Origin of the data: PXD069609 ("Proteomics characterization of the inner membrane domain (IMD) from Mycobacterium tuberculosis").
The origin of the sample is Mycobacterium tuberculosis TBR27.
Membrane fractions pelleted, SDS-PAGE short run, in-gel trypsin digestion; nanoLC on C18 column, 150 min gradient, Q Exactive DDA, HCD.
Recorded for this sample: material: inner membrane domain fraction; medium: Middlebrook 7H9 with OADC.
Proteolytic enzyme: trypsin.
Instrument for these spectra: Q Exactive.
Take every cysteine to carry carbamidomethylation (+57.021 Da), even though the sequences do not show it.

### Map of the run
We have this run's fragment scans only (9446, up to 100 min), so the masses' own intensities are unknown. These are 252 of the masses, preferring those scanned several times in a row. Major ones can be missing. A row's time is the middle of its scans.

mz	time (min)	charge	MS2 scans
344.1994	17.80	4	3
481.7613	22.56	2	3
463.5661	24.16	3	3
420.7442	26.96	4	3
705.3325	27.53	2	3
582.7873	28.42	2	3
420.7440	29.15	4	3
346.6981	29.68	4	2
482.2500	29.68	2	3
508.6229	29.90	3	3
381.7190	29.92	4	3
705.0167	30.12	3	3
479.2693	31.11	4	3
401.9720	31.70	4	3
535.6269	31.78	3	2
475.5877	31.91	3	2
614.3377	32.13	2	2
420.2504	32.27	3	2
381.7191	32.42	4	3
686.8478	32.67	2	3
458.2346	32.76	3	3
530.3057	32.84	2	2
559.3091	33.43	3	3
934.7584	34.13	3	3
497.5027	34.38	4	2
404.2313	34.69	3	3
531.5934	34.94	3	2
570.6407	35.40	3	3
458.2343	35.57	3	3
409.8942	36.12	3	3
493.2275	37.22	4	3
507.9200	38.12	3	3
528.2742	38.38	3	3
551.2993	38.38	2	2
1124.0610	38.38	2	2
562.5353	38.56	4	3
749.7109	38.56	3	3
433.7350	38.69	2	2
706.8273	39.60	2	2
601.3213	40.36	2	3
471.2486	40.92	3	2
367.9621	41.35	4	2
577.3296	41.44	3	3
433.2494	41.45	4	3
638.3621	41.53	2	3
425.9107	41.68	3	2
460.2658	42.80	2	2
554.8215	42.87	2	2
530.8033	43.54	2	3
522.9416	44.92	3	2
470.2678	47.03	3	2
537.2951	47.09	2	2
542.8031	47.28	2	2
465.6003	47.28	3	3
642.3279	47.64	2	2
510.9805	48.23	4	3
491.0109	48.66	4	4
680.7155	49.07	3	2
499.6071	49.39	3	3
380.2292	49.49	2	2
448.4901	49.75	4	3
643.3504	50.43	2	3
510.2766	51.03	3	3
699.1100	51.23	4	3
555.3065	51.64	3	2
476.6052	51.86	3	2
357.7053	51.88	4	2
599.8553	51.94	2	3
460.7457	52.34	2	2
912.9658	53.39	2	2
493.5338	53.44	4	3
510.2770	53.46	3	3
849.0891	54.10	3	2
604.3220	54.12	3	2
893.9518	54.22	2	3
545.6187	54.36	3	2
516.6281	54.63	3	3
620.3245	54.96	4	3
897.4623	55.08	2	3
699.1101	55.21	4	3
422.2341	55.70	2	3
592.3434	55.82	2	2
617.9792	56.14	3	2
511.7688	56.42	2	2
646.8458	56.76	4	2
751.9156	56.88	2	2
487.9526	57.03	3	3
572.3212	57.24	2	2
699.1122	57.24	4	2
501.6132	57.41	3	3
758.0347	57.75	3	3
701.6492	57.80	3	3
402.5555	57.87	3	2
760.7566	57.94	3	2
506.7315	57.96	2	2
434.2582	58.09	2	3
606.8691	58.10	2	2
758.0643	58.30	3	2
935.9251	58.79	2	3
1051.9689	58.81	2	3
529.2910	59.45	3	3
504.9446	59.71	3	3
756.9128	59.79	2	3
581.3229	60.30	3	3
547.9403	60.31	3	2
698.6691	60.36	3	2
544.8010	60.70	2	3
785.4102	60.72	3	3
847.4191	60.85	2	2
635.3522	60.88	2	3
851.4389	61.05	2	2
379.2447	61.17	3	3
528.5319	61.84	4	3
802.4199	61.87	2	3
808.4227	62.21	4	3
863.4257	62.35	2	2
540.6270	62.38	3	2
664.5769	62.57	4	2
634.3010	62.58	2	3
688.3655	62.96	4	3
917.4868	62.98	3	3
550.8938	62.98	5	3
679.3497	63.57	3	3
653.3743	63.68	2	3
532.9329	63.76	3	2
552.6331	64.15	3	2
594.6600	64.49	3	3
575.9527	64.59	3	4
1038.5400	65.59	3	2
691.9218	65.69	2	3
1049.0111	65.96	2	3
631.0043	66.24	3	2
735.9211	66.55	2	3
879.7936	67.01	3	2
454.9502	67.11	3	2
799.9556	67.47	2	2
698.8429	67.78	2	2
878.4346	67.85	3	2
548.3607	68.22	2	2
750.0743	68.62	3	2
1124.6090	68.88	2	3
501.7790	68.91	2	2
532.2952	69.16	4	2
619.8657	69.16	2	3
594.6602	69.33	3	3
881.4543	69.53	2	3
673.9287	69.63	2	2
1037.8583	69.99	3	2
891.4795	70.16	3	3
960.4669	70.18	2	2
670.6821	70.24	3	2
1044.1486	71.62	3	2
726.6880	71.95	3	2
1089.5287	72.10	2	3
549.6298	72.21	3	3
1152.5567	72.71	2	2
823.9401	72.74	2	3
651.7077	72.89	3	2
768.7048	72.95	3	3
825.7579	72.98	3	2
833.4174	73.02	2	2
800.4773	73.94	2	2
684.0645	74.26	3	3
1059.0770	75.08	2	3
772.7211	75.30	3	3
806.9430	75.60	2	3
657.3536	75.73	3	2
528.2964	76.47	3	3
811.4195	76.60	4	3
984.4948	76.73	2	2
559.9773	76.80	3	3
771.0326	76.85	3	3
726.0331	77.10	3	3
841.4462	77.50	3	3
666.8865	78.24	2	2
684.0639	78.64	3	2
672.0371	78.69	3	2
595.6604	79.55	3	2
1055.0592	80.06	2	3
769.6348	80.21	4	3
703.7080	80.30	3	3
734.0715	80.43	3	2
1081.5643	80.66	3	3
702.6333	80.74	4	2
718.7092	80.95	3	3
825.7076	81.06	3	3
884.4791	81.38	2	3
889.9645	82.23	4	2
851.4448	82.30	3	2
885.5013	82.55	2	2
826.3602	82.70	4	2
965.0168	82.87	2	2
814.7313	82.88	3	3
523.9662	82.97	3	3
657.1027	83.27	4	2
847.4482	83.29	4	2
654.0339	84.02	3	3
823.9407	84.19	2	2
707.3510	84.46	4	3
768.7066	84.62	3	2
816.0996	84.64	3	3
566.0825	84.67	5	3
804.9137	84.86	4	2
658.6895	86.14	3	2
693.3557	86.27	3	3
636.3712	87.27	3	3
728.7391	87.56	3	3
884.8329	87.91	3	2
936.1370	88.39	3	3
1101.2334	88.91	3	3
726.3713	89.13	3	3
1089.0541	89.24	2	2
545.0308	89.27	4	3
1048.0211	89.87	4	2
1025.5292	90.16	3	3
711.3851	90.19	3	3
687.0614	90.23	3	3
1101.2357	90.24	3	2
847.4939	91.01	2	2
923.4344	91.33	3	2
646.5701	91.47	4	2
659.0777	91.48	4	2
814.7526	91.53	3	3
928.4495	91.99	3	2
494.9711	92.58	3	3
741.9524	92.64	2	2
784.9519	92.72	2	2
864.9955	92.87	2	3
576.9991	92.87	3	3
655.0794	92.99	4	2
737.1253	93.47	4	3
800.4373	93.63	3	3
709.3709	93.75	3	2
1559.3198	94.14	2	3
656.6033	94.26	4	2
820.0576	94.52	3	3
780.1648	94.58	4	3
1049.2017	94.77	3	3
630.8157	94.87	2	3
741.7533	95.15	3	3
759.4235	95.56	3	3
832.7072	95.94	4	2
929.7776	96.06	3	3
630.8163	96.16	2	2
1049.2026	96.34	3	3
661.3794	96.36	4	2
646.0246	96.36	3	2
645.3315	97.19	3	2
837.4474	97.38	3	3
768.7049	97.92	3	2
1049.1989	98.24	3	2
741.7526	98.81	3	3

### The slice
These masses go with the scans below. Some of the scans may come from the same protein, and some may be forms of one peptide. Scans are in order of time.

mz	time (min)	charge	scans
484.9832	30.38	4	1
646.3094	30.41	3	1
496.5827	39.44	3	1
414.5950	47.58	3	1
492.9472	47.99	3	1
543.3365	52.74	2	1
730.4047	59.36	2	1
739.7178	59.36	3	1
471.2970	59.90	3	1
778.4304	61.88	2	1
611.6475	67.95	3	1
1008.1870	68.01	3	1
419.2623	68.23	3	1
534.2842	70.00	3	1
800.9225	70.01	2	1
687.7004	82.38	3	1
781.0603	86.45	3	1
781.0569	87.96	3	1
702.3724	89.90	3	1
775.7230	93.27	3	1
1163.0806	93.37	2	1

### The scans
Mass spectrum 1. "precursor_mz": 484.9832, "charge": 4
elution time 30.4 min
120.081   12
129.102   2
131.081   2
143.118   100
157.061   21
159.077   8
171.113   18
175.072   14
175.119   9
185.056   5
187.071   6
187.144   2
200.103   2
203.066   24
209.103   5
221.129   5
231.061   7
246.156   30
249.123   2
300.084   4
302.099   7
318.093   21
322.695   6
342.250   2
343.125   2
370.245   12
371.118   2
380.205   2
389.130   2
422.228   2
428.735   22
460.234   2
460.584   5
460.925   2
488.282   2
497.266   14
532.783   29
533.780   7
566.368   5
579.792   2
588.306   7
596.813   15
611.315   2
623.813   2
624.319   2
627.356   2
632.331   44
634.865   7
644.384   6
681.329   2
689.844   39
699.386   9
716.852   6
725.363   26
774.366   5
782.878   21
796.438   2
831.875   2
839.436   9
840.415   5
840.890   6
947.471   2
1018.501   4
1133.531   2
Annotation: 143.118 is a2 | 632.331 is y11 2+ | 689.844 is y12 2+ | 246.156 is y2 | 532.783 is y9 2+ | 725.363 is y13 2+ | 203.066 is SD internal | 428.735 is y7 2+ | 318.093 is SDD internal | 782.878 is y14 2+ | 171.113 is b2 | 596.813 is y10 2+ | 175.072 is SD-CO internal | 497.266 is y8 2+ | 839.436 is y7-NH3 | 175.119 is y1 | 159.077 is DA-CO internal | 302.099 is DDA internal | 231.061 is DD internal | 322.695 is y5 2+ | 716.852 is y13-NH3 2+ | 644.384 is y5 | 187.071 is DA internal | 774.366 is y14-NH3 2+ | 209.103 is AH internal | 185.056 is SD-H2O internal | 300.084 is SDD-H2O internal | 681.329 is y12-NH3 2+ | 389.130 is SDDA internal | 488.282 is y4 | 624.319 is y11-NH3 2+ 13C | 831.875 is y15-NH3 2+ | 623.813 is y11-NH3 2+ | 627.356 is y5-NH3 | 611.315 is PDRLE internal | 460.234 is y12 3+ | 380.205 is y6 2+ | 200.103 is AQ internal
Suggested sequence: GISDDADAQAHPDRLEAR (confident)
Source protein: Putative amidase AmiB2 (amiB2, P9WQ97)

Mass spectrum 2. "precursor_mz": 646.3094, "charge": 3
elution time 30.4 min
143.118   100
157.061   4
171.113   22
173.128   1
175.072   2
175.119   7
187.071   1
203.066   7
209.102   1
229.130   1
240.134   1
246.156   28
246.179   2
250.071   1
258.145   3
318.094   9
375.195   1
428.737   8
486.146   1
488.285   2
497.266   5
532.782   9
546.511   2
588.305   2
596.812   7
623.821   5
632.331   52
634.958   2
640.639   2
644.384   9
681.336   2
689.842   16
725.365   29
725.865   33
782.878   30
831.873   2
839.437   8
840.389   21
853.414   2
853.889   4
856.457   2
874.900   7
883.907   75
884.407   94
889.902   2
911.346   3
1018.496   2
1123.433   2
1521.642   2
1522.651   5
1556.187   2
The same neutral mass as scan 1, at another charge and at about the same time. The peaks in common include scan 1's y7 2+, y8 2+, y9 2+, y10 2+, y11 2+, y12 2+, y13 2+ and y14 2+.
Annotation: 143.118 is a2 | 884.407 is y16 2+ 13C | 883.907 is y16 2+ | 632.331 is y11 2+ | 725.865 is y13 2+ 13C | 782.878 is y14 2+ | 725.365 is y13 2+ | 246.156 is y2 | 171.113 is b2 | 840.389 is y15 2+ | 689.842 is y12 2+ | 532.782 is y9 2+ | 318.094 is SDD internal | 644.384 is y5 | 839.437 is y7-NH3 | 428.737 is y7 2+ | 175.119 is y1 | 874.900 is y16-H2O 2+ | 203.066 is SD internal | 596.812 is y10 2+ | 497.266 is y8 2+ | 623.821 is y11-NH3 2+ | 258.145 is b3 | 831.873 is y15-NH3 2+ | 856.457 is y7 | 640.639 is p-NH3 3+ | 681.336 is y12-NH3 2+ | 588.305 is y10-NH3 2+ | 488.285 is y4 | 175.072 is SD-CO internal | 375.195 is y3 | 187.071 is DA internal | 229.130 is y2-NH3 | 240.134 is b3-H2O | 209.102 is AH internal
Suggested sequence: GISDDADAQAHPDRLEAR (confident)
Source protein: Putative amidase AmiB2 (amiB2, P9WQ97)

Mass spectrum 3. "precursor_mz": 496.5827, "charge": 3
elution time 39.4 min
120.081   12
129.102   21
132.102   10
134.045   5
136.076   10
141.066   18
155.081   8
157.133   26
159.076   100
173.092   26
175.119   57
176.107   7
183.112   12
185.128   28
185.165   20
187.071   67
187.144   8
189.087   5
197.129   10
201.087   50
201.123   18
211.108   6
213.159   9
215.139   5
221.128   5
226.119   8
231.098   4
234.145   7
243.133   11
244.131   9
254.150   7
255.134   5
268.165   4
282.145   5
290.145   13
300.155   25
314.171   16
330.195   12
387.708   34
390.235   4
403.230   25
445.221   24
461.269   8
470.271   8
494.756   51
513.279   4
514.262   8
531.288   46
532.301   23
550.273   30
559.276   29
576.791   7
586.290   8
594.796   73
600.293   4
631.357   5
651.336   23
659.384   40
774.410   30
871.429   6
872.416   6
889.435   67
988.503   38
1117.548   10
Annotation: 159.076 is a2 | 594.796 is y10 2+ | 889.435 is y7 | 187.071 is b2 | 175.119 is y1 | 494.756 is y8 2+ | 201.087 is AE internal | 531.288 is y4 | 659.384 is y5 | 988.503 is y8 | 387.708 is y6 2+ | 774.410 is y6 | 550.273 is y9-H2O 2+ | 559.276 is y9 2+ | 185.128 is AL internal | 157.133 is AL-CO internal | 173.092 is AE-CO internal | 300.155 is b3 | 403.230 is y3 | 445.221 is y7 2+ | 651.336 is y11 2+ | 532.301 is y4 13C | 314.171 is LAE internal | 290.145 is y2 | 330.195 is y5 2+ | 1117.548 is y9 | 244.131 is DK internal | 514.262 is y4-NH3 | 871.429 is y7-H2O | 872.416 is y7-NH3 | 282.145 is b3-H2O | 513.279 is y4-H2O
Suggested sequence: DALAEVDDKQLDR (confident)
Source protein: Signal recognition particle protein (ffh, P9WGD7)

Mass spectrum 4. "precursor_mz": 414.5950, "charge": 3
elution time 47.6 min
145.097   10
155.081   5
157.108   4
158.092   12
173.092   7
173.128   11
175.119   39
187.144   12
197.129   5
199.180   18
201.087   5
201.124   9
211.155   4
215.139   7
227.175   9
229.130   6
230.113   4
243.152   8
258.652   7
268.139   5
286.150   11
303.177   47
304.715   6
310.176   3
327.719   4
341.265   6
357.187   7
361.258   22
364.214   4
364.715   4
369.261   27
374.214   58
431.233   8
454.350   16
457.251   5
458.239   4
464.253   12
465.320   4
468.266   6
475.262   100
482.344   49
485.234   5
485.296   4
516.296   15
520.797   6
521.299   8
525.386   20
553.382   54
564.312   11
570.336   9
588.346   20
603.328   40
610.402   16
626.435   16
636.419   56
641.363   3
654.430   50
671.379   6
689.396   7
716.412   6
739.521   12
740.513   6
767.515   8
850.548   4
Annotation: 475.262 is y5 | 374.214 is y4 | 636.419 is b6-H2O | 553.382 is b5 | 654.430 is b6 | 482.344 is b4 | 303.177 is y3 | 175.119 is y1 | 369.261 is b3 | 525.386 is a5 | 588.346 is y6 | 199.180 is LL-CO internal | 454.350 is a4 | 626.435 is a6 | 739.521 is a7 | 158.092 is y1-NH3 | 187.144 is TL-CO internal | 286.150 is y3-NH3 | 145.097 is AT-CO internal | 570.336 is y6-H2O | 227.175 is LL internal | 767.515 is b7 | 173.092 is AT internal | 689.396 is y7 | 215.139 is TL internal | 357.187 is y4-NH3 | 341.265 is a3 | 671.379 is y7-H2O | 229.130 is y2-NH3 | 740.513 is a7 13C | 197.129 is TL-H2O internal | 155.081 is AT-H2O internal | 457.251 is y5-H2O | 850.548 is b8-H2O | 327.719 is b6 2+ | 465.320 is b4-NH3 | 458.239 is y5-NH3 | 230.113 is TAG internal | 157.108 is y1-H2O
Suggested sequence: RVLLATLTAGAR (confident)
Source protein: Putative acetyl-hydrolase LipR (lipR, P9WK85)

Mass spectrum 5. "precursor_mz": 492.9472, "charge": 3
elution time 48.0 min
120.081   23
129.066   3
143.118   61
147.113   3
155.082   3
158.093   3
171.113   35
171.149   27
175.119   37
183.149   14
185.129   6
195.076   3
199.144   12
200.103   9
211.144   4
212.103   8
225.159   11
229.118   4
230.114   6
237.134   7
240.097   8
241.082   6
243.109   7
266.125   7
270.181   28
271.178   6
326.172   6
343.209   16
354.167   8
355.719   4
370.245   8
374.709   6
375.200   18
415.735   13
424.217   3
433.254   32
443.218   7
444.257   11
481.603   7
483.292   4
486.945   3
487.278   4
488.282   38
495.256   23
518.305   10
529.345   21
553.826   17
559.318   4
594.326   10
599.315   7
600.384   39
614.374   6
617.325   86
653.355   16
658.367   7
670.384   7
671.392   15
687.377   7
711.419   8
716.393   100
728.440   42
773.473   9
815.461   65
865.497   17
Annotation: 728.440 is y7 | 600.384 is y6 | 175.119 is y1 | 433.254 is y8 2+ | 495.256 is b5-H2O | 529.345 is y5 | 375.200 is b7 2+ | 865.497 is y8 | 553.826 is y11 2+ | 594.326 is b6-H2O | 518.305 is y10 2+ | 200.103 is AGA internal | 711.419 is y7-NH3 | 354.167 is b3-NH3 | 240.097 is b2-H2O | 271.178 is y2-NH3 | 241.082 is b2-NH3 | 230.114 is a2 | 487.278 is p-H2O 3+ 13C | 424.217 is b4-H2O | 486.945 is p-H2O 3+ | 158.093 is y1-NH3
Suggested sequence: QELAAVHQAGALLR (confident)
Source protein: Putative amidase AmiB2 (amiB2, P9WQ97)
Further peaks fit a co-eluting peptide: GIVVELAER/2 at m/z 493.29, with 171.113 is b2 | 270.181 is b3 | 488.282 is y4 | 617.325 is y5 | 716.393 is y6 | 815.461 is y7

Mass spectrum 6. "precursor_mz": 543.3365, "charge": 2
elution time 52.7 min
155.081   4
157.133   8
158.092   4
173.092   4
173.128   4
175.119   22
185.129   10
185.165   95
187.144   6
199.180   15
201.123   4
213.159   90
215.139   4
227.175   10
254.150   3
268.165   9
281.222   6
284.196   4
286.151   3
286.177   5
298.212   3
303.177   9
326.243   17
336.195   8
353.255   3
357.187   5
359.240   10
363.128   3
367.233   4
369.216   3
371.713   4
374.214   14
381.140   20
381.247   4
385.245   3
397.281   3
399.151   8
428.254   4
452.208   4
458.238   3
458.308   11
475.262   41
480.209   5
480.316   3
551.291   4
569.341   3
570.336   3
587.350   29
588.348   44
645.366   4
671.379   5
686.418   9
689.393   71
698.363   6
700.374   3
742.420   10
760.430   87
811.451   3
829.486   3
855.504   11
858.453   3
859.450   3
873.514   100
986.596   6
Relative to scan 4, this peptide measures about 156.10 Da lighter. Recurring here: that scan's y1, y3, y4, y5, y6 and y7. Shifted by that mass: scan 4's b3 to 213.159 (b2 here), b4 to 326.243 (b3 here), b5 to 397.281 (b4 here).
Annotation: 873.514 is y9 | 185.165 is a2 | 213.159 is b2 | 760.430 is y8 | 689.393 is y7 | 588.348 is y6 | 475.262 is y5 | 175.119 is y1 | 326.243 is b3 | 199.180 is LL-CO internal | 374.214 is y4 | 855.504 is y9-H2O | 742.420 is y8-H2O | 227.175 is LL internal | 185.129 is LA internal | 268.165 is LAT-H2O internal | 303.177 is y3 | 336.195 is y7-H2O 2+ | 157.133 is LA-CO internal | 986.596 is y10 | 187.144 is TL-CO internal | 286.177 is LAT internal | 671.379 is y7-H2O | 357.187 is y4-NH3 | 158.092 is y1-NH3 | 215.139 is TL internal | 428.254 is y9-H2O 2+ | 371.713 is y8-H2O 2+ | 155.081 is AT-H2O internal | 173.092 is AT internal | 286.151 is y3-NH3 | 298.212 is LLA internal | 480.316 is b5-H2O | 458.238 is y5-NH3 | 570.336 is y6-H2O | 397.281 is b4
Suggested sequence: VLLATLTAGAR (confident)
Source protein: Putative acetyl-hydrolase LipR (lipR, P9WK85)

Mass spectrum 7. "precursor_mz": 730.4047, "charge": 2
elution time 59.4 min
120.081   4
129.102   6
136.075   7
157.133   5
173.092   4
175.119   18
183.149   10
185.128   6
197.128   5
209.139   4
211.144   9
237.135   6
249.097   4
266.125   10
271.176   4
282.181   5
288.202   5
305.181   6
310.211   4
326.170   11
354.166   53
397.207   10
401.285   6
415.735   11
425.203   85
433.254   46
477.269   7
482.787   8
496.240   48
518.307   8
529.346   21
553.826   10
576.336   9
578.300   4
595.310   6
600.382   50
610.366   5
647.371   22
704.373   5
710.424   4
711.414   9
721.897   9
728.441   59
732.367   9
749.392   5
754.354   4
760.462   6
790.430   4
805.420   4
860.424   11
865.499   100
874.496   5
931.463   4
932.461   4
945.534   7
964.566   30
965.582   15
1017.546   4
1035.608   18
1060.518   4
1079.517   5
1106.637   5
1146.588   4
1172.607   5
Relative to scan 5, the neutral mass is about 17.02 Da lighter. Shared peaks include scan 5's y1, y5, y6, y7, y8, y8 2+, y10 2+ and y11 2+.
Annotation: 865.499 is y8 | 425.203 is b4 | 728.441 is y7 | 354.166 is b3 | 600.382 is y6 | 496.240 is b5 | 433.254 is y8 2+ | 964.566 is y9 | 529.346 is y5 | 175.119 is y1 | 1035.608 is y10 | 965.582 is y9 13C | 860.424 is b8 | 326.170 is a3 | 553.826 is y11 2+ | 266.125 is HQ internal | 397.207 is a4 | 732.367 is b7 | 721.897 is p-NH3 2+ | 711.414 is y7-NH3 | 482.787 is y9 2+ | 518.307 is y10 2+ | 401.285 is y3 | 185.128 is LA internal | 595.310 is b6 | 237.135 is VH internal | 288.202 is y2 | 157.133 is LA-CO internal | 1172.607 is b12 | 704.373 is a7 | 610.366 is y12 2+ | 1106.637 is y11 | 932.461 is b9 13C | 931.463 is b9 | 271.176 is y2-NH3 | 209.139 is VH-CO internal
Suggested sequence: [-17.0265]-QELAAVHQAGALLR (confident)
Source protein: Putative amidase AmiB2 (amiB2, P9WQ97)
Further peaks fit a co-eluting peptide: EAPLTVDKEYVANLAVTASAK/3 at m/z 730.73, with 305.181 is y3 | 477.269 is y5 | 576.336 is y6 | 647.371 is y7 | 760.462 is y8 | 874.496 is y9 | 945.534 is y10

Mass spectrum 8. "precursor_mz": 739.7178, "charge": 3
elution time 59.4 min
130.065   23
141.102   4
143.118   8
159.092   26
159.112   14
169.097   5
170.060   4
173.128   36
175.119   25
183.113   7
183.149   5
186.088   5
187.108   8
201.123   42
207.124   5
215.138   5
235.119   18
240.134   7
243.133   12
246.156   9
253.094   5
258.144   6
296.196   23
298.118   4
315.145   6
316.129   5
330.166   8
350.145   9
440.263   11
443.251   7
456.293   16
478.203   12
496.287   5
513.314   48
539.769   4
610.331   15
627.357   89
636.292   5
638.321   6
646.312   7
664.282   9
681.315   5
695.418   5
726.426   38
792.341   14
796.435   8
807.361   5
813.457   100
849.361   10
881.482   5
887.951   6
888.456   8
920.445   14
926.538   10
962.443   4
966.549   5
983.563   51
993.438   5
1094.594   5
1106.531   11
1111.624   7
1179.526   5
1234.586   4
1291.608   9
Annotation: 813.457 is y8 | 627.357 is y6 | 983.563 is y10 | 513.314 is y5 | 201.123 is b2 | 726.426 is y7 | 173.128 is a2 | 159.092 is imm. W | 175.119 is y1 | 296.196 is b3-H2O | 235.119 is PH internal | 456.293 is y4 | 610.331 is y6-NH3 | 159.112 is SV-CO internal | 920.445 is b9 | 478.203 is PHDGA internal | 243.133 is LE internal | 1106.531 is b10 | 926.538 is y9 | 664.282 is PHDGAW internal | 350.145 is PHD internal | 1291.608 is b12 | 246.156 is y2 | 330.166 is SLE internal | 187.108 is SV internal | 888.456 is y17 2+ 13C | 796.435 is y8-NH3 | 240.134 is GLS-H2O internal | 183.113 is b2-H2O | 443.251 is b4 | 646.312 is b12 2+ | 1111.624 is y11 | 315.145 is WQ internal | 258.144 is GLS internal | 887.951 is y17 2+ | 215.138 is LE-CO internal | 186.088 is QG internal | 169.097 is SV-H2O internal | 496.287 is y5-NH3 | 207.124 is PH-CO internal | 253.094 is HD internal | 1094.594 is y11-NH3 | 1234.586 is b11
Suggested sequence: ISLEPHDGAWQGLSVNGPIAR (confident)
Source protein: Putative amidase AmiB2 (amiB2, P9WQ97)

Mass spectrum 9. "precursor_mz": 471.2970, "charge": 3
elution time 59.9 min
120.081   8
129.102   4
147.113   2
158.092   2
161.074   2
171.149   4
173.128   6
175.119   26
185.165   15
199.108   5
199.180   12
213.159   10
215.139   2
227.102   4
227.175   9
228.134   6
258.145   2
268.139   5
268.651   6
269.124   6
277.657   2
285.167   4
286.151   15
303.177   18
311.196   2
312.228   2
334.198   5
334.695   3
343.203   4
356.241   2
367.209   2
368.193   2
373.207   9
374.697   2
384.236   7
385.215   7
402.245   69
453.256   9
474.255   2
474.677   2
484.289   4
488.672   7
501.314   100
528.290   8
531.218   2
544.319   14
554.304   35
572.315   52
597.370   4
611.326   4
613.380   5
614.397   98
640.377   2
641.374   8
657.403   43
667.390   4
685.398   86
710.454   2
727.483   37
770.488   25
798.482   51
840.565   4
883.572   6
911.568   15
Annotation: 501.314 is y4 | 614.397 is y5 | 685.398 is b7 | 402.245 is y3 | 572.315 is b6 | 798.482 is b8 | 657.403 is a7 | 727.483 is y6 | 554.304 is b6-H2O | 175.119 is y1 | 770.488 is a8 | 303.177 is y2 | 185.165 is LV-CO internal | 286.151 is y2-NH3 | 911.568 is b9 | 544.319 is a6 | 199.180 is LL-CO internal | 213.159 is LV internal | 453.256 is b5-H2O | 227.175 is LL internal | 384.236 is b4 | 385.215 is y3-NH3 | 883.572 is a9 | 228.134 is VQ internal | 268.139 is b3-NH3 | 334.198 is b7-H2O 2+ | 840.565 is y7 | 285.167 is b3 | 597.370 is y5-NH3 | 484.289 is y4-NH3 | 667.390 is b7-H2O | 343.203 is b7 2+ | 334.695 is b7-H2O 2+ 13C | 710.454 is y6-NH3 | 158.092 is y1-NH3 | 312.228 is LVV internal | 356.241 is a4 | 277.657 is b6-H2O 2+ | 215.139 is TL internal | 367.209 is b4-NH3 | 258.145 is AVS internal
Suggested sequence: RGAVSTLLLVVQR (confident)
Source protein: Putative amidase AmiB2 (amiB2, P9WQ97)

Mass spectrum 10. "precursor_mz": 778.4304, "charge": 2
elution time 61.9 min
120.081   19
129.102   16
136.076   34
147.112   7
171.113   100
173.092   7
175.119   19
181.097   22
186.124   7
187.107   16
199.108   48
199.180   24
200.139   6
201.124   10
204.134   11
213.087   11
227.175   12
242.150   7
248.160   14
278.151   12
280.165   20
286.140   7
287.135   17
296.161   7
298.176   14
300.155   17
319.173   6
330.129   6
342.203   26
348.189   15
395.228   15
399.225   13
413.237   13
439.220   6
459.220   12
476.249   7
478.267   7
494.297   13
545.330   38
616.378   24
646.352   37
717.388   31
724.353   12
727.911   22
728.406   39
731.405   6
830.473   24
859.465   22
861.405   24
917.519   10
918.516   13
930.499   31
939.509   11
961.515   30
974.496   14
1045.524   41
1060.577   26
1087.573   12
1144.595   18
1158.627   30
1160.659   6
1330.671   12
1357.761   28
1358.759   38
Annotation: 171.113 is a2 | 199.108 is b2 | 1358.759 is y14 13C | 646.352 is y7 | 717.388 is y8 | 961.515 is y10 | 1357.761 is y14 | 1060.577 is y11 | 830.473 is y9 | 181.097 is b2-H2O | 727.911 is y15 2+ | 280.165 is PTV-H2O internal | 129.102 is y1-H2O | 187.107 is y2-NH3 | 348.189 is y4 | 395.228 is PPTV internal | 298.176 is PTV internal | 494.297 is PPTVV internal | 278.151 is b3-H2O | 459.220 is y5-NH3 | 204.134 is y2 | 242.150 is LAG internal | 296.161 is b3 | 476.249 is y5 | 186.124 is y2-H2O | 478.267 is b5-H2O | 147.112 is y1
Suggested sequence: TPPTVVMLAGLQGSGK (confident)
Source protein: Signal recognition particle protein (ffh, P9WGD7)

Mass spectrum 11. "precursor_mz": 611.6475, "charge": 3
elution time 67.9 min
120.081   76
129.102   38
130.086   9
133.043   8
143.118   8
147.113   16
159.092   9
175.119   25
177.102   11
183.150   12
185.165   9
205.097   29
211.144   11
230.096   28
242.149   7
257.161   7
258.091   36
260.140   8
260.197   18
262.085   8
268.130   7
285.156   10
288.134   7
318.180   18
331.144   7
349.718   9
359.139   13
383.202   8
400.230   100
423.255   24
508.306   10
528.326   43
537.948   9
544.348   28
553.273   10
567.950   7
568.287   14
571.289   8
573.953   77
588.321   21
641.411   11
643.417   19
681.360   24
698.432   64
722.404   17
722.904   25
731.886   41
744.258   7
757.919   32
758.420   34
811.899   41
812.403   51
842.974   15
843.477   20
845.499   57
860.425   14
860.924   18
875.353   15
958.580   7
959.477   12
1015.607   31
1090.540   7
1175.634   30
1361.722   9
Annotation: 400.230 is y3 | 573.953 is y14 3+ | 120.081 is imm. F | 698.432 is y6 | 845.499 is y7 | 812.403 is y13 2+ 13C | 528.326 is y4 | 811.899 is y13 2+ | 731.886 is y12 2+ | 258.091 is PC internal | 1015.607 is y9 | 1175.634 is y10 | 230.096 is PC-CO internal | 175.119 is y1 | 681.360 is y11 2+ | 423.255 is y7 2+ | 588.321 is y10 2+ | 860.924 is y14 2+ 13C | 875.353 is b7 | 860.425 is y14 2+ | 359.139 is PCT internal | 183.150 is a2 | 211.144 is b2 | 641.411 is y5 | 508.306 is y9 2+ | 1361.722 is y11 | 159.092 is imm. W | 349.718 is y6 2+ | 383.202 is y3-NH3 | 262.085 is CT internal | 133.043 is imm. C(cam) | 260.140 is TW-CO internal | 288.134 is TW internal | 958.580 is y8 | 331.144 is CGL internal
Suggested sequence: IPCTWCGLFGLKPQR (confident)
Source protein: Putative amidase AmiB2 (amiB2, P9WQ97)
Further peaks fit a co-eluting peptide: FGLAGERLDMVVGGAVLK/3 at m/z 611.34, with 147.113 is y1 | 205.097 is b2 | 260.197 is y2 | 318.180 is b3 | 544.348 is y6 | 643.417 is y7 | 1090.540 is b10

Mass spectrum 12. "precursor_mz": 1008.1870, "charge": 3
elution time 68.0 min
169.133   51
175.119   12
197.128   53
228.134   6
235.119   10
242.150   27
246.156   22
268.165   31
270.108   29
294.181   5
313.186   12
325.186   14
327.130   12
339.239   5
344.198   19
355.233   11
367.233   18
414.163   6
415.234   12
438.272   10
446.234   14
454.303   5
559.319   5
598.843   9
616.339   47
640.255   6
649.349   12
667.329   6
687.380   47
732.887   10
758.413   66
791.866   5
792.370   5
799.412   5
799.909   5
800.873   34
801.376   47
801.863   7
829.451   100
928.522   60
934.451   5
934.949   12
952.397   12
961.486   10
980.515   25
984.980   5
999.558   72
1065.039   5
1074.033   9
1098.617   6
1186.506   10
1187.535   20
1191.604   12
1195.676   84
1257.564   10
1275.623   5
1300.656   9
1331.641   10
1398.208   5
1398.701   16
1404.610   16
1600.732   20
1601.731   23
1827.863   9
Annotation: 829.451 is y9 | 1195.676 is y13 | 999.558 is y11 | 758.413 is y8 | 928.522 is y10 | 197.128 is VP internal | 169.133 is VP-CO internal | 687.380 is y7 | 616.339 is y6 | 268.165 is PVA internal | 270.108 is PGD internal | 242.150 is AVA internal | 246.156 is y2 | 344.198 is PVF internal | 367.233 is PVAV internal | 1398.701 is y30 2+ 13C | 325.186 is b4 | 446.234 is y4 | 175.119 is y1 | 313.186 is AVAA internal | 415.234 is y9 2+ | 649.349 is PVFAPH internal | 327.130 is GPGD internal | 235.119 is PH internal | 961.486 is y21 2+ | 438.272 is PVAVA internal | 732.887 is y16 2+ | 1074.033 is y24 2+ | 1827.863 is b20 | 228.134 is b3 | 1098.617 is y12 | 1065.039 is y24-H2O 2+ | 559.319 is y5 | 1398.208 is y30 2+
Suggested sequence: AGVPVFAPHPGASPESGPGDPVAVAAAGLAEAR (confident)
Source protein: Signal recognition particle protein (ffh, P9WGD7)

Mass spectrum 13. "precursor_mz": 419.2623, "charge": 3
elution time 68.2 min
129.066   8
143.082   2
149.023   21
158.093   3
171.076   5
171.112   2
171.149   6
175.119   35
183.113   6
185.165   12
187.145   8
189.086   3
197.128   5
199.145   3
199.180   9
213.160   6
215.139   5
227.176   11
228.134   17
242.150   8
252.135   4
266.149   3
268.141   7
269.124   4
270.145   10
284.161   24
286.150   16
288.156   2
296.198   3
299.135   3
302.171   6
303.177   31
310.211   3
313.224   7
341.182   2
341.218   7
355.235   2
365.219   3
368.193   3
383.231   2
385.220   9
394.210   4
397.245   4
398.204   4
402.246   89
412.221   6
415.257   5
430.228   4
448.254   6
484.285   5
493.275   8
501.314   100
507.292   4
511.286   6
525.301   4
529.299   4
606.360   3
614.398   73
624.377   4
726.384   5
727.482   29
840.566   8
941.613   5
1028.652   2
Compared with scan 9, this peptide measures about 156.10 Da lighter. The peaks in common include scan 9's y1, y2, y3, y4, y5, y6 and y7. Shifted by that mass: scan 9's b3 to 129.066 (b2 here), b4 to 228.134 (b3 here), b7 to 529.299 (b6 here).
Annotation: 501.314 is y4 | 402.246 is y3 | 614.398 is y5 | 175.119 is y1 | 303.177 is y2 | 727.482 is y6 | 284.161 is STL-H2O internal | 228.134 is b3 | 286.150 is y2-NH3 | 185.165 is LV-CO internal | 227.176 is LL internal | 270.145 is VST-H2O internal | 385.220 is y3-NH3 | 199.180 is LL-CO internal | 129.066 is b2 | 187.145 is TL-CO internal | 840.566 is y7 | 302.171 is STL internal | 511.286 is b6-H2O | 213.160 is LV internal | 171.149 is VV-CO internal | 484.285 is y4-NH3 | 215.139 is TL internal | 171.076 is ST-H2O internal | 415.257 is STLL internal | 197.128 is TL-H2O internal | 941.613 is y8 | 529.299 is b6 | 624.377 is b7-H2O | 398.204 is b5-H2O | 189.086 is ST internal | 158.093 is y1-NH3 | 199.145 is VV internal | 288.156 is VST internal | 171.112 is AV internal | 1028.652 is y9
Suggested sequence: GAVSTLLLVVQR (confident)
Source protein: Putative amidase AmiB2 (amiB2, P9WQ97)

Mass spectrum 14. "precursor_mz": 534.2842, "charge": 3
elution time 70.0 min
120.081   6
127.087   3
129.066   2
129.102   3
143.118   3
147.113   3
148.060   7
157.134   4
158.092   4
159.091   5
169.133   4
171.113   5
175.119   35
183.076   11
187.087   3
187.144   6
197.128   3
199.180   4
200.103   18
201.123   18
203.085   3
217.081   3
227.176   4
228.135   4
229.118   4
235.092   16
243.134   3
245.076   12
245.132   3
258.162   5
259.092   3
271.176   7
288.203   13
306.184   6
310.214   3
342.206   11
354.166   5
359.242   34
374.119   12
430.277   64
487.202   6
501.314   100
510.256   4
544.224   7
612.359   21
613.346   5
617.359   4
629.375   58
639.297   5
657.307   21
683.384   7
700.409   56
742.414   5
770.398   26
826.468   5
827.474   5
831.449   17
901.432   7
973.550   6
Annotation: 501.314 is y5 | 430.277 is y4 | 629.375 is y6 | 700.409 is y7 | 175.119 is y1 | 359.242 is y3 | 770.398 is b7 | 657.307 is b6 | 200.103 is AQ internal | 201.123 is ID-CO internal | 831.449 is y8 | 288.203 is y2 | 245.076 is DE internal | 374.119 is DEE internal | 271.176 is y2-NH3 | 683.384 is y7-NH3 | 901.432 is b8 | 487.202 is IDEE internal | 639.297 is b6-H2O | 171.113 is b2 | 510.256 is b5-H2O | 229.118 is ID internal | 158.092 is y1-NH3 | 143.118 is a2 | 259.092 is EE internal | 217.081 is DE-CO internal | 245.132 is LM internal | 203.085 is MA internal | 243.134 is EL internal
Suggested sequence: LGIDEELMAQAAAIR (confident)
Source protein: Signal recognition particle protein (ffh, P9WGD7)

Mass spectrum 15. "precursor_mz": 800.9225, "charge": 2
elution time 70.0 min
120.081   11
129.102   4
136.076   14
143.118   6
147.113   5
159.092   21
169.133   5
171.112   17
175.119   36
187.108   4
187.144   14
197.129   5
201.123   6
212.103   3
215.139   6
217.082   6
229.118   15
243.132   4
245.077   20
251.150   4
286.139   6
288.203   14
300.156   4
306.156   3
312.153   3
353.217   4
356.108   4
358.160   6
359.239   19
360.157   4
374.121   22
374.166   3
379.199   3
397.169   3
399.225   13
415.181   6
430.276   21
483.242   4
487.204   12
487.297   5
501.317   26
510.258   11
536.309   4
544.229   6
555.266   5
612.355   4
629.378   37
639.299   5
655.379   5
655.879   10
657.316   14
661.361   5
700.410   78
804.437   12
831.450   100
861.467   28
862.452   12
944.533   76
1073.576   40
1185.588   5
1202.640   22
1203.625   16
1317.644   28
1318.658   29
Same neutral mass as scan 14, at another charge and at about the same time. Recurring here: scan 14's y1, y2, y3, y4, y5, y6, y7 and y8.
Annotation: 831.450 is y8 | 700.410 is y7 | 944.533 is y9 | 1073.576 is y10 | 629.378 is y6 | 175.119 is y1 | 1318.658 is y12 13C | 1317.644 is y12 | 501.317 is y5 | 374.121 is DEE internal | 430.276 is y4 | 245.077 is DE internal | 359.239 is y3 | 171.112 is b2 | 229.118 is ID internal | 288.203 is y2 | 657.316 is b6 | 399.225 is b4 | 487.204 is IDEE internal | 510.258 is b5-H2O | 415.181 is GIDE internal | 286.139 is GID internal | 201.123 is ID-CO internal | 358.160 is IDE internal | 217.082 is DE-CO internal | 143.118 is a2 | 215.139 is EL-CO internal | 639.299 is b6-H2O | 1185.588 is y11-NH3 | 356.108 is DEE-H2O internal | 243.132 is EL internal
Suggested sequence: LGIDEELMAQAAAIR (confident)
Source protein: Signal recognition particle protein (ffh, P9WGD7)

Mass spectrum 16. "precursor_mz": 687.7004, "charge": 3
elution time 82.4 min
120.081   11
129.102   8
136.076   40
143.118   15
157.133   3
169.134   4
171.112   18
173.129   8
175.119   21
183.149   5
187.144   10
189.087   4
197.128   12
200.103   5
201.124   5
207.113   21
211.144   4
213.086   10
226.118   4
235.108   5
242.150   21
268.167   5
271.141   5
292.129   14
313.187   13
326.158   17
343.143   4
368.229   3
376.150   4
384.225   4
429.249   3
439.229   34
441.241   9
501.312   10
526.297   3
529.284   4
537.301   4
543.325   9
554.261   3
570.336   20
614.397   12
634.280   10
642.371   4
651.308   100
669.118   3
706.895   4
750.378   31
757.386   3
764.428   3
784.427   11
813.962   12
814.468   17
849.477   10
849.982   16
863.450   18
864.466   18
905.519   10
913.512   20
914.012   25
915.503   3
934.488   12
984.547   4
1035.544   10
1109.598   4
Annotation: 651.308 is y5 | 136.076 is imm. Y | 439.229 is y3 | 750.378 is y6 | 242.150 is b3 | 175.119 is y1 | 171.112 is b2 | 326.158 is y5 2+ | 143.118 is a2 | 313.187 is b4 | 197.128 is VP internal | 934.488 is y8 | 1035.544 is y9 | 634.280 is y5-NH3 | 213.086 is PD internal | 441.241 is b5 | 200.103 is AQ internal | 271.141 is AAQ internal | 169.134 is VP-CO internal | 537.301 is b6-NH3 | 384.225 is LAAQ internal | 376.150 is PDY internal | 554.261 is y4
Suggested sequence: GLAAQLAAAAGMTALVPDYTR (confident)
Source protein: Putative acetyl-hydrolase LipR (lipR, P9WK85)

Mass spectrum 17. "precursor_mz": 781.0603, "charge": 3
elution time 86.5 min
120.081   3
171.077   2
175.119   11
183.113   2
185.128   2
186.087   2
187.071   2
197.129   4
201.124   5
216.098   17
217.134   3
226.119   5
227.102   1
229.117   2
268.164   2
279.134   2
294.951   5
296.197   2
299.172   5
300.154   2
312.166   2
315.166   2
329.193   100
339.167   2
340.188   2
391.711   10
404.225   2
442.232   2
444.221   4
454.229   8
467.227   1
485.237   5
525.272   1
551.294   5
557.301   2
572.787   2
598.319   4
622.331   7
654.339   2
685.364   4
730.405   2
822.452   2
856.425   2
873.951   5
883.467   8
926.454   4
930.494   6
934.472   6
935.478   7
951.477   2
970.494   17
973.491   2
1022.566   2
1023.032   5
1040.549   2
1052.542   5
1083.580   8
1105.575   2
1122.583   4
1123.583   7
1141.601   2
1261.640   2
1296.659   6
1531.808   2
Annotation: 329.193 is y3-H2O | 216.098 is b2 | 175.119 is y1 | 622.331 is y6 | 1296.659 is y12 | 551.294 is y5 | 201.124 is SL internal | 1052.542 is y10 | 197.129 is VP internal | 120.081 is imm. F | 340.188 is PEL internal | 822.452 is y8 | 404.225 is y4 | 315.166 is b3 | 185.128 is LA internal | 183.113 is SL-H2O internal | 227.102 is PE internal
Suggested sequence: TNVPELMIM[+15.9949]PFTESLAFGATR (tentative); TNVPELM[+15.9949]IMPFTESLAFGATR (tentative)
Source protein: Putative amidase AmiB2 (amiB2, P9WQ97)

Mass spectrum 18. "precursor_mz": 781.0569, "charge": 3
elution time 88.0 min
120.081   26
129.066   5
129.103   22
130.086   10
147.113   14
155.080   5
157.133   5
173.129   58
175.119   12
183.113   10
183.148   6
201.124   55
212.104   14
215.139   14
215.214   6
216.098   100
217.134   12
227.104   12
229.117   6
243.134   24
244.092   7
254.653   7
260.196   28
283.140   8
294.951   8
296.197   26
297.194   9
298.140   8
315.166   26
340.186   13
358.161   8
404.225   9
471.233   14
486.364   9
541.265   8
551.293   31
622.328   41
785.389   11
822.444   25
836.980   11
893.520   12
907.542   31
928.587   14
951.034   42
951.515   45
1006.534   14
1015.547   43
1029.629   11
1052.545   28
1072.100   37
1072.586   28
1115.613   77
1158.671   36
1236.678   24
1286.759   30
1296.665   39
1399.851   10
Annotation: 216.098 is b2 | 622.328 is y6 | 1296.665 is y12 | 551.293 is y5 | 1052.545 is y10 | 315.166 is b3 | 120.081 is imm. F | 822.444 is y8 | 471.233 is PELM internal | 340.186 is PEL internal | 175.119 is y1 | 785.389 is b7 | 404.225 is y4 | 541.265 is b5 | 298.140 is b3-NH3
Suggested sequence: TNVPELMIM[+15.9949]PFTESLAFGATR (leaning); TNVPELM[+15.9949]IMPFTESLAFGATR (doubtful)
Source protein: Putative amidase AmiB2 (amiB2, P9WQ97)
Further peaks fit a co-eluting peptide: ISLEDLDSALKETSQLNLILK/3 at m/z 781.77, with 147.113 is y1 | 201.124 is b2 | 260.196 is y2 | 486.364 is y4 | 928.587 is y8 | 1029.629 is y9 | 1158.671 is y10 | 1286.759 is y11 | 1399.851 is y12

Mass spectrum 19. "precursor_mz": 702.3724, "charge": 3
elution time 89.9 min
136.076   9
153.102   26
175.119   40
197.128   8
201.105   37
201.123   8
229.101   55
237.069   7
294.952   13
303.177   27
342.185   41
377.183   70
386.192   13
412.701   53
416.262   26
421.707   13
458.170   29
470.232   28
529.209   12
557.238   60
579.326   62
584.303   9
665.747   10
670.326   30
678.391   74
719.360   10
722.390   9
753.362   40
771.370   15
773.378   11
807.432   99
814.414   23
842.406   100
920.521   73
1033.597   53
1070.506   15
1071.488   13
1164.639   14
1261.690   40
Annotation: 807.432 is y6 | 678.391 is y5 | 920.521 is y7 | 579.326 is y4 | 229.101 is PM internal | 1033.597 is y8 | 342.185 is PML internal | 1261.690 is y10 | 175.119 is y1 | 201.105 is PM-CO internal | 303.177 is y2 | 416.262 is y3 | 1164.639 is y9 | 773.378 is b8 | 584.303 is PMLLE internal | 136.076 is imm. Y
Suggested sequence: MLADGALTAPMLLEVYLQR (confident)
Source protein: Putative amidase AmiB2 (amiB2, P9WQ97)

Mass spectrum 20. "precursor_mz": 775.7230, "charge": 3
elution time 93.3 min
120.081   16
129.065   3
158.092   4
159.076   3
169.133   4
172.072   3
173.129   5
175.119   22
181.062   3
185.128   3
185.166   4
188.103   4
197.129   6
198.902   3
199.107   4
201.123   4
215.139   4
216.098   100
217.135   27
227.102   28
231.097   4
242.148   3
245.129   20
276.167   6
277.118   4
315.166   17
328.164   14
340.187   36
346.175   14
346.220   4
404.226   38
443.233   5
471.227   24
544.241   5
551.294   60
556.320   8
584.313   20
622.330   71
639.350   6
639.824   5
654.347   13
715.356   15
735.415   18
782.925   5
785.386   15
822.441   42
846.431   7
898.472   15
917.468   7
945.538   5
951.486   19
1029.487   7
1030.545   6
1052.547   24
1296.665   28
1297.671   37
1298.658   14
Annotation: 216.098 is b2 | 622.330 is y6 | 551.294 is y5 | 822.441 is y8 | 404.226 is y4 | 1297.671 is y12 13C | 340.187 is PEL internal | 1296.665 is y12 | 227.102 is PE internal | 217.135 is LM-CO internal | 471.227 is PELM internal | 1052.547 is y10 | 175.119 is y1 | 584.313 is PELMI internal | 245.129 is LM internal | 951.486 is y9 | 735.415 is y7 | 315.166 is b3 | 120.081 is imm. F | 898.472 is b8 | 715.356 is PELMIM internal | 785.386 is b7 | 1298.658 is y12 13C2 | 328.164 is PFT-H2O internal | 346.175 is PFT internal | 654.347 is b6 | 197.129 is VP internal | 276.167 is y2 | 639.824 is y12-H2O 2+ | 173.129 is SL-CO internal | 201.123 is SL internal | 158.092 is y1-NH3 | 169.133 is VP-CO internal | 199.107 is PE-CO internal | 188.103 is a2 | 231.097 is TE internal | 129.065 is GA internal | 185.128 is LA internal
Suggested sequence: TNVPELMIMPFTESLAFGATR (confident)
Source protein: Putative amidase AmiB2 (amiB2, P9WQ97)

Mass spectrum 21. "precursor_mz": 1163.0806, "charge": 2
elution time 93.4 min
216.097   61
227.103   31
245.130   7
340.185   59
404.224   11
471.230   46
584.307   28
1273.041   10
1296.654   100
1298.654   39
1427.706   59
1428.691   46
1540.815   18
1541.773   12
Same neutral mass as scan 20, in a different charge state and at about the same time. Recurring here: scan 20's b2, y4 and y12.
Annotation: 1296.654 is y12 | 216.097 is b2 | 340.185 is PEL internal | 1427.706 is y13 | 471.230 is PELM internal | 1428.691 is y13 13C | 227.103 is PE internal | 584.307 is PELMI internal | 404.224 is y4 | 245.130 is LM internal
Suggested sequence: TNVPELMIMPFTESLAFGATR (fairly confident)
Source protein: Putative amidase AmiB2 (amiB2, P9WQ97)

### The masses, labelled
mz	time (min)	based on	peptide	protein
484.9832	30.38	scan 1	GISDDADAQAHPDRLEAR	amiB2
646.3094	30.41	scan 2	GISDDADAQAHPDRLEAR	amiB2
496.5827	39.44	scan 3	DALAEVDDKQLDR	ffh
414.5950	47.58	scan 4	RVLLATLTAGAR	lipR
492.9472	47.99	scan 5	QELAAVHQAGALLR	amiB2
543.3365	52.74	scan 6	VLLATLTAGAR	lipR
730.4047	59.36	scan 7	[-17.0265]-QELAAVHQAGALLR	amiB2
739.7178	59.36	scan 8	ISLEPHDGAWQGLSVNGPIAR	amiB2
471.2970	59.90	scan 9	RGAVSTLLLVVQR	amiB2
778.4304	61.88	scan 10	TPPTVVMLAGLQGSGK	ffh
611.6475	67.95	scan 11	IPCTWCGLFGLKPQR	amiB2
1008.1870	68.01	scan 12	AGVPVFAPHPGASPESGPGDPVAVAAAGLAEAR	ffh
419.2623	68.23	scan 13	GAVSTLLLVVQR	amiB2
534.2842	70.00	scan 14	LGIDEELMAQAAAIR	ffh
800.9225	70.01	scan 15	LGIDEELMAQAAAIR	ffh
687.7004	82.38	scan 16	GLAAQLAAAAGMTALVPDYTR	lipR
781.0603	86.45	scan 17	TNVPELMIM[+15.9949]PFTESLAFGATR (site uncertain)	amiB2
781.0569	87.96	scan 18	TNVPELMIM[+15.9949]PFTESLAFGATR (site uncertain)	amiB2
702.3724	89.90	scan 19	MLADGALTAPMLLEVYLQR	amiB2
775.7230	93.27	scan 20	TNVPELMIMPFTESLAFGATR	amiB2
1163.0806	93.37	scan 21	TNVPELMIMPFTESLAFGATR	amiB2

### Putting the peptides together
- Scans 1, 2, 5, 7, 8, 9, 11, 13, 17, 18, 19, 20 and 21: 8 peptides of Putative amidase AmiB2 (amiB2, P9WQ97). These scans cover residues 17-35, 123-143, 182-196, 199-219, 271-284, 312-329 and 387-399 of its 462 residues.
- Scans 3, 10, 12, 14 and 15: 4 peptides of Signal recognition particle protein (ffh, P9WGD7). These scans cover residues 98-113, 154-186, 201-215 and 367-379 of its 525 residues.
- Scans 4, 6 and 16: 3 peptides of Putative acetyl-hydrolase LipR (lipR, P9WK85). These scans cover residues 30-41 and 90-110 of its 308 residues.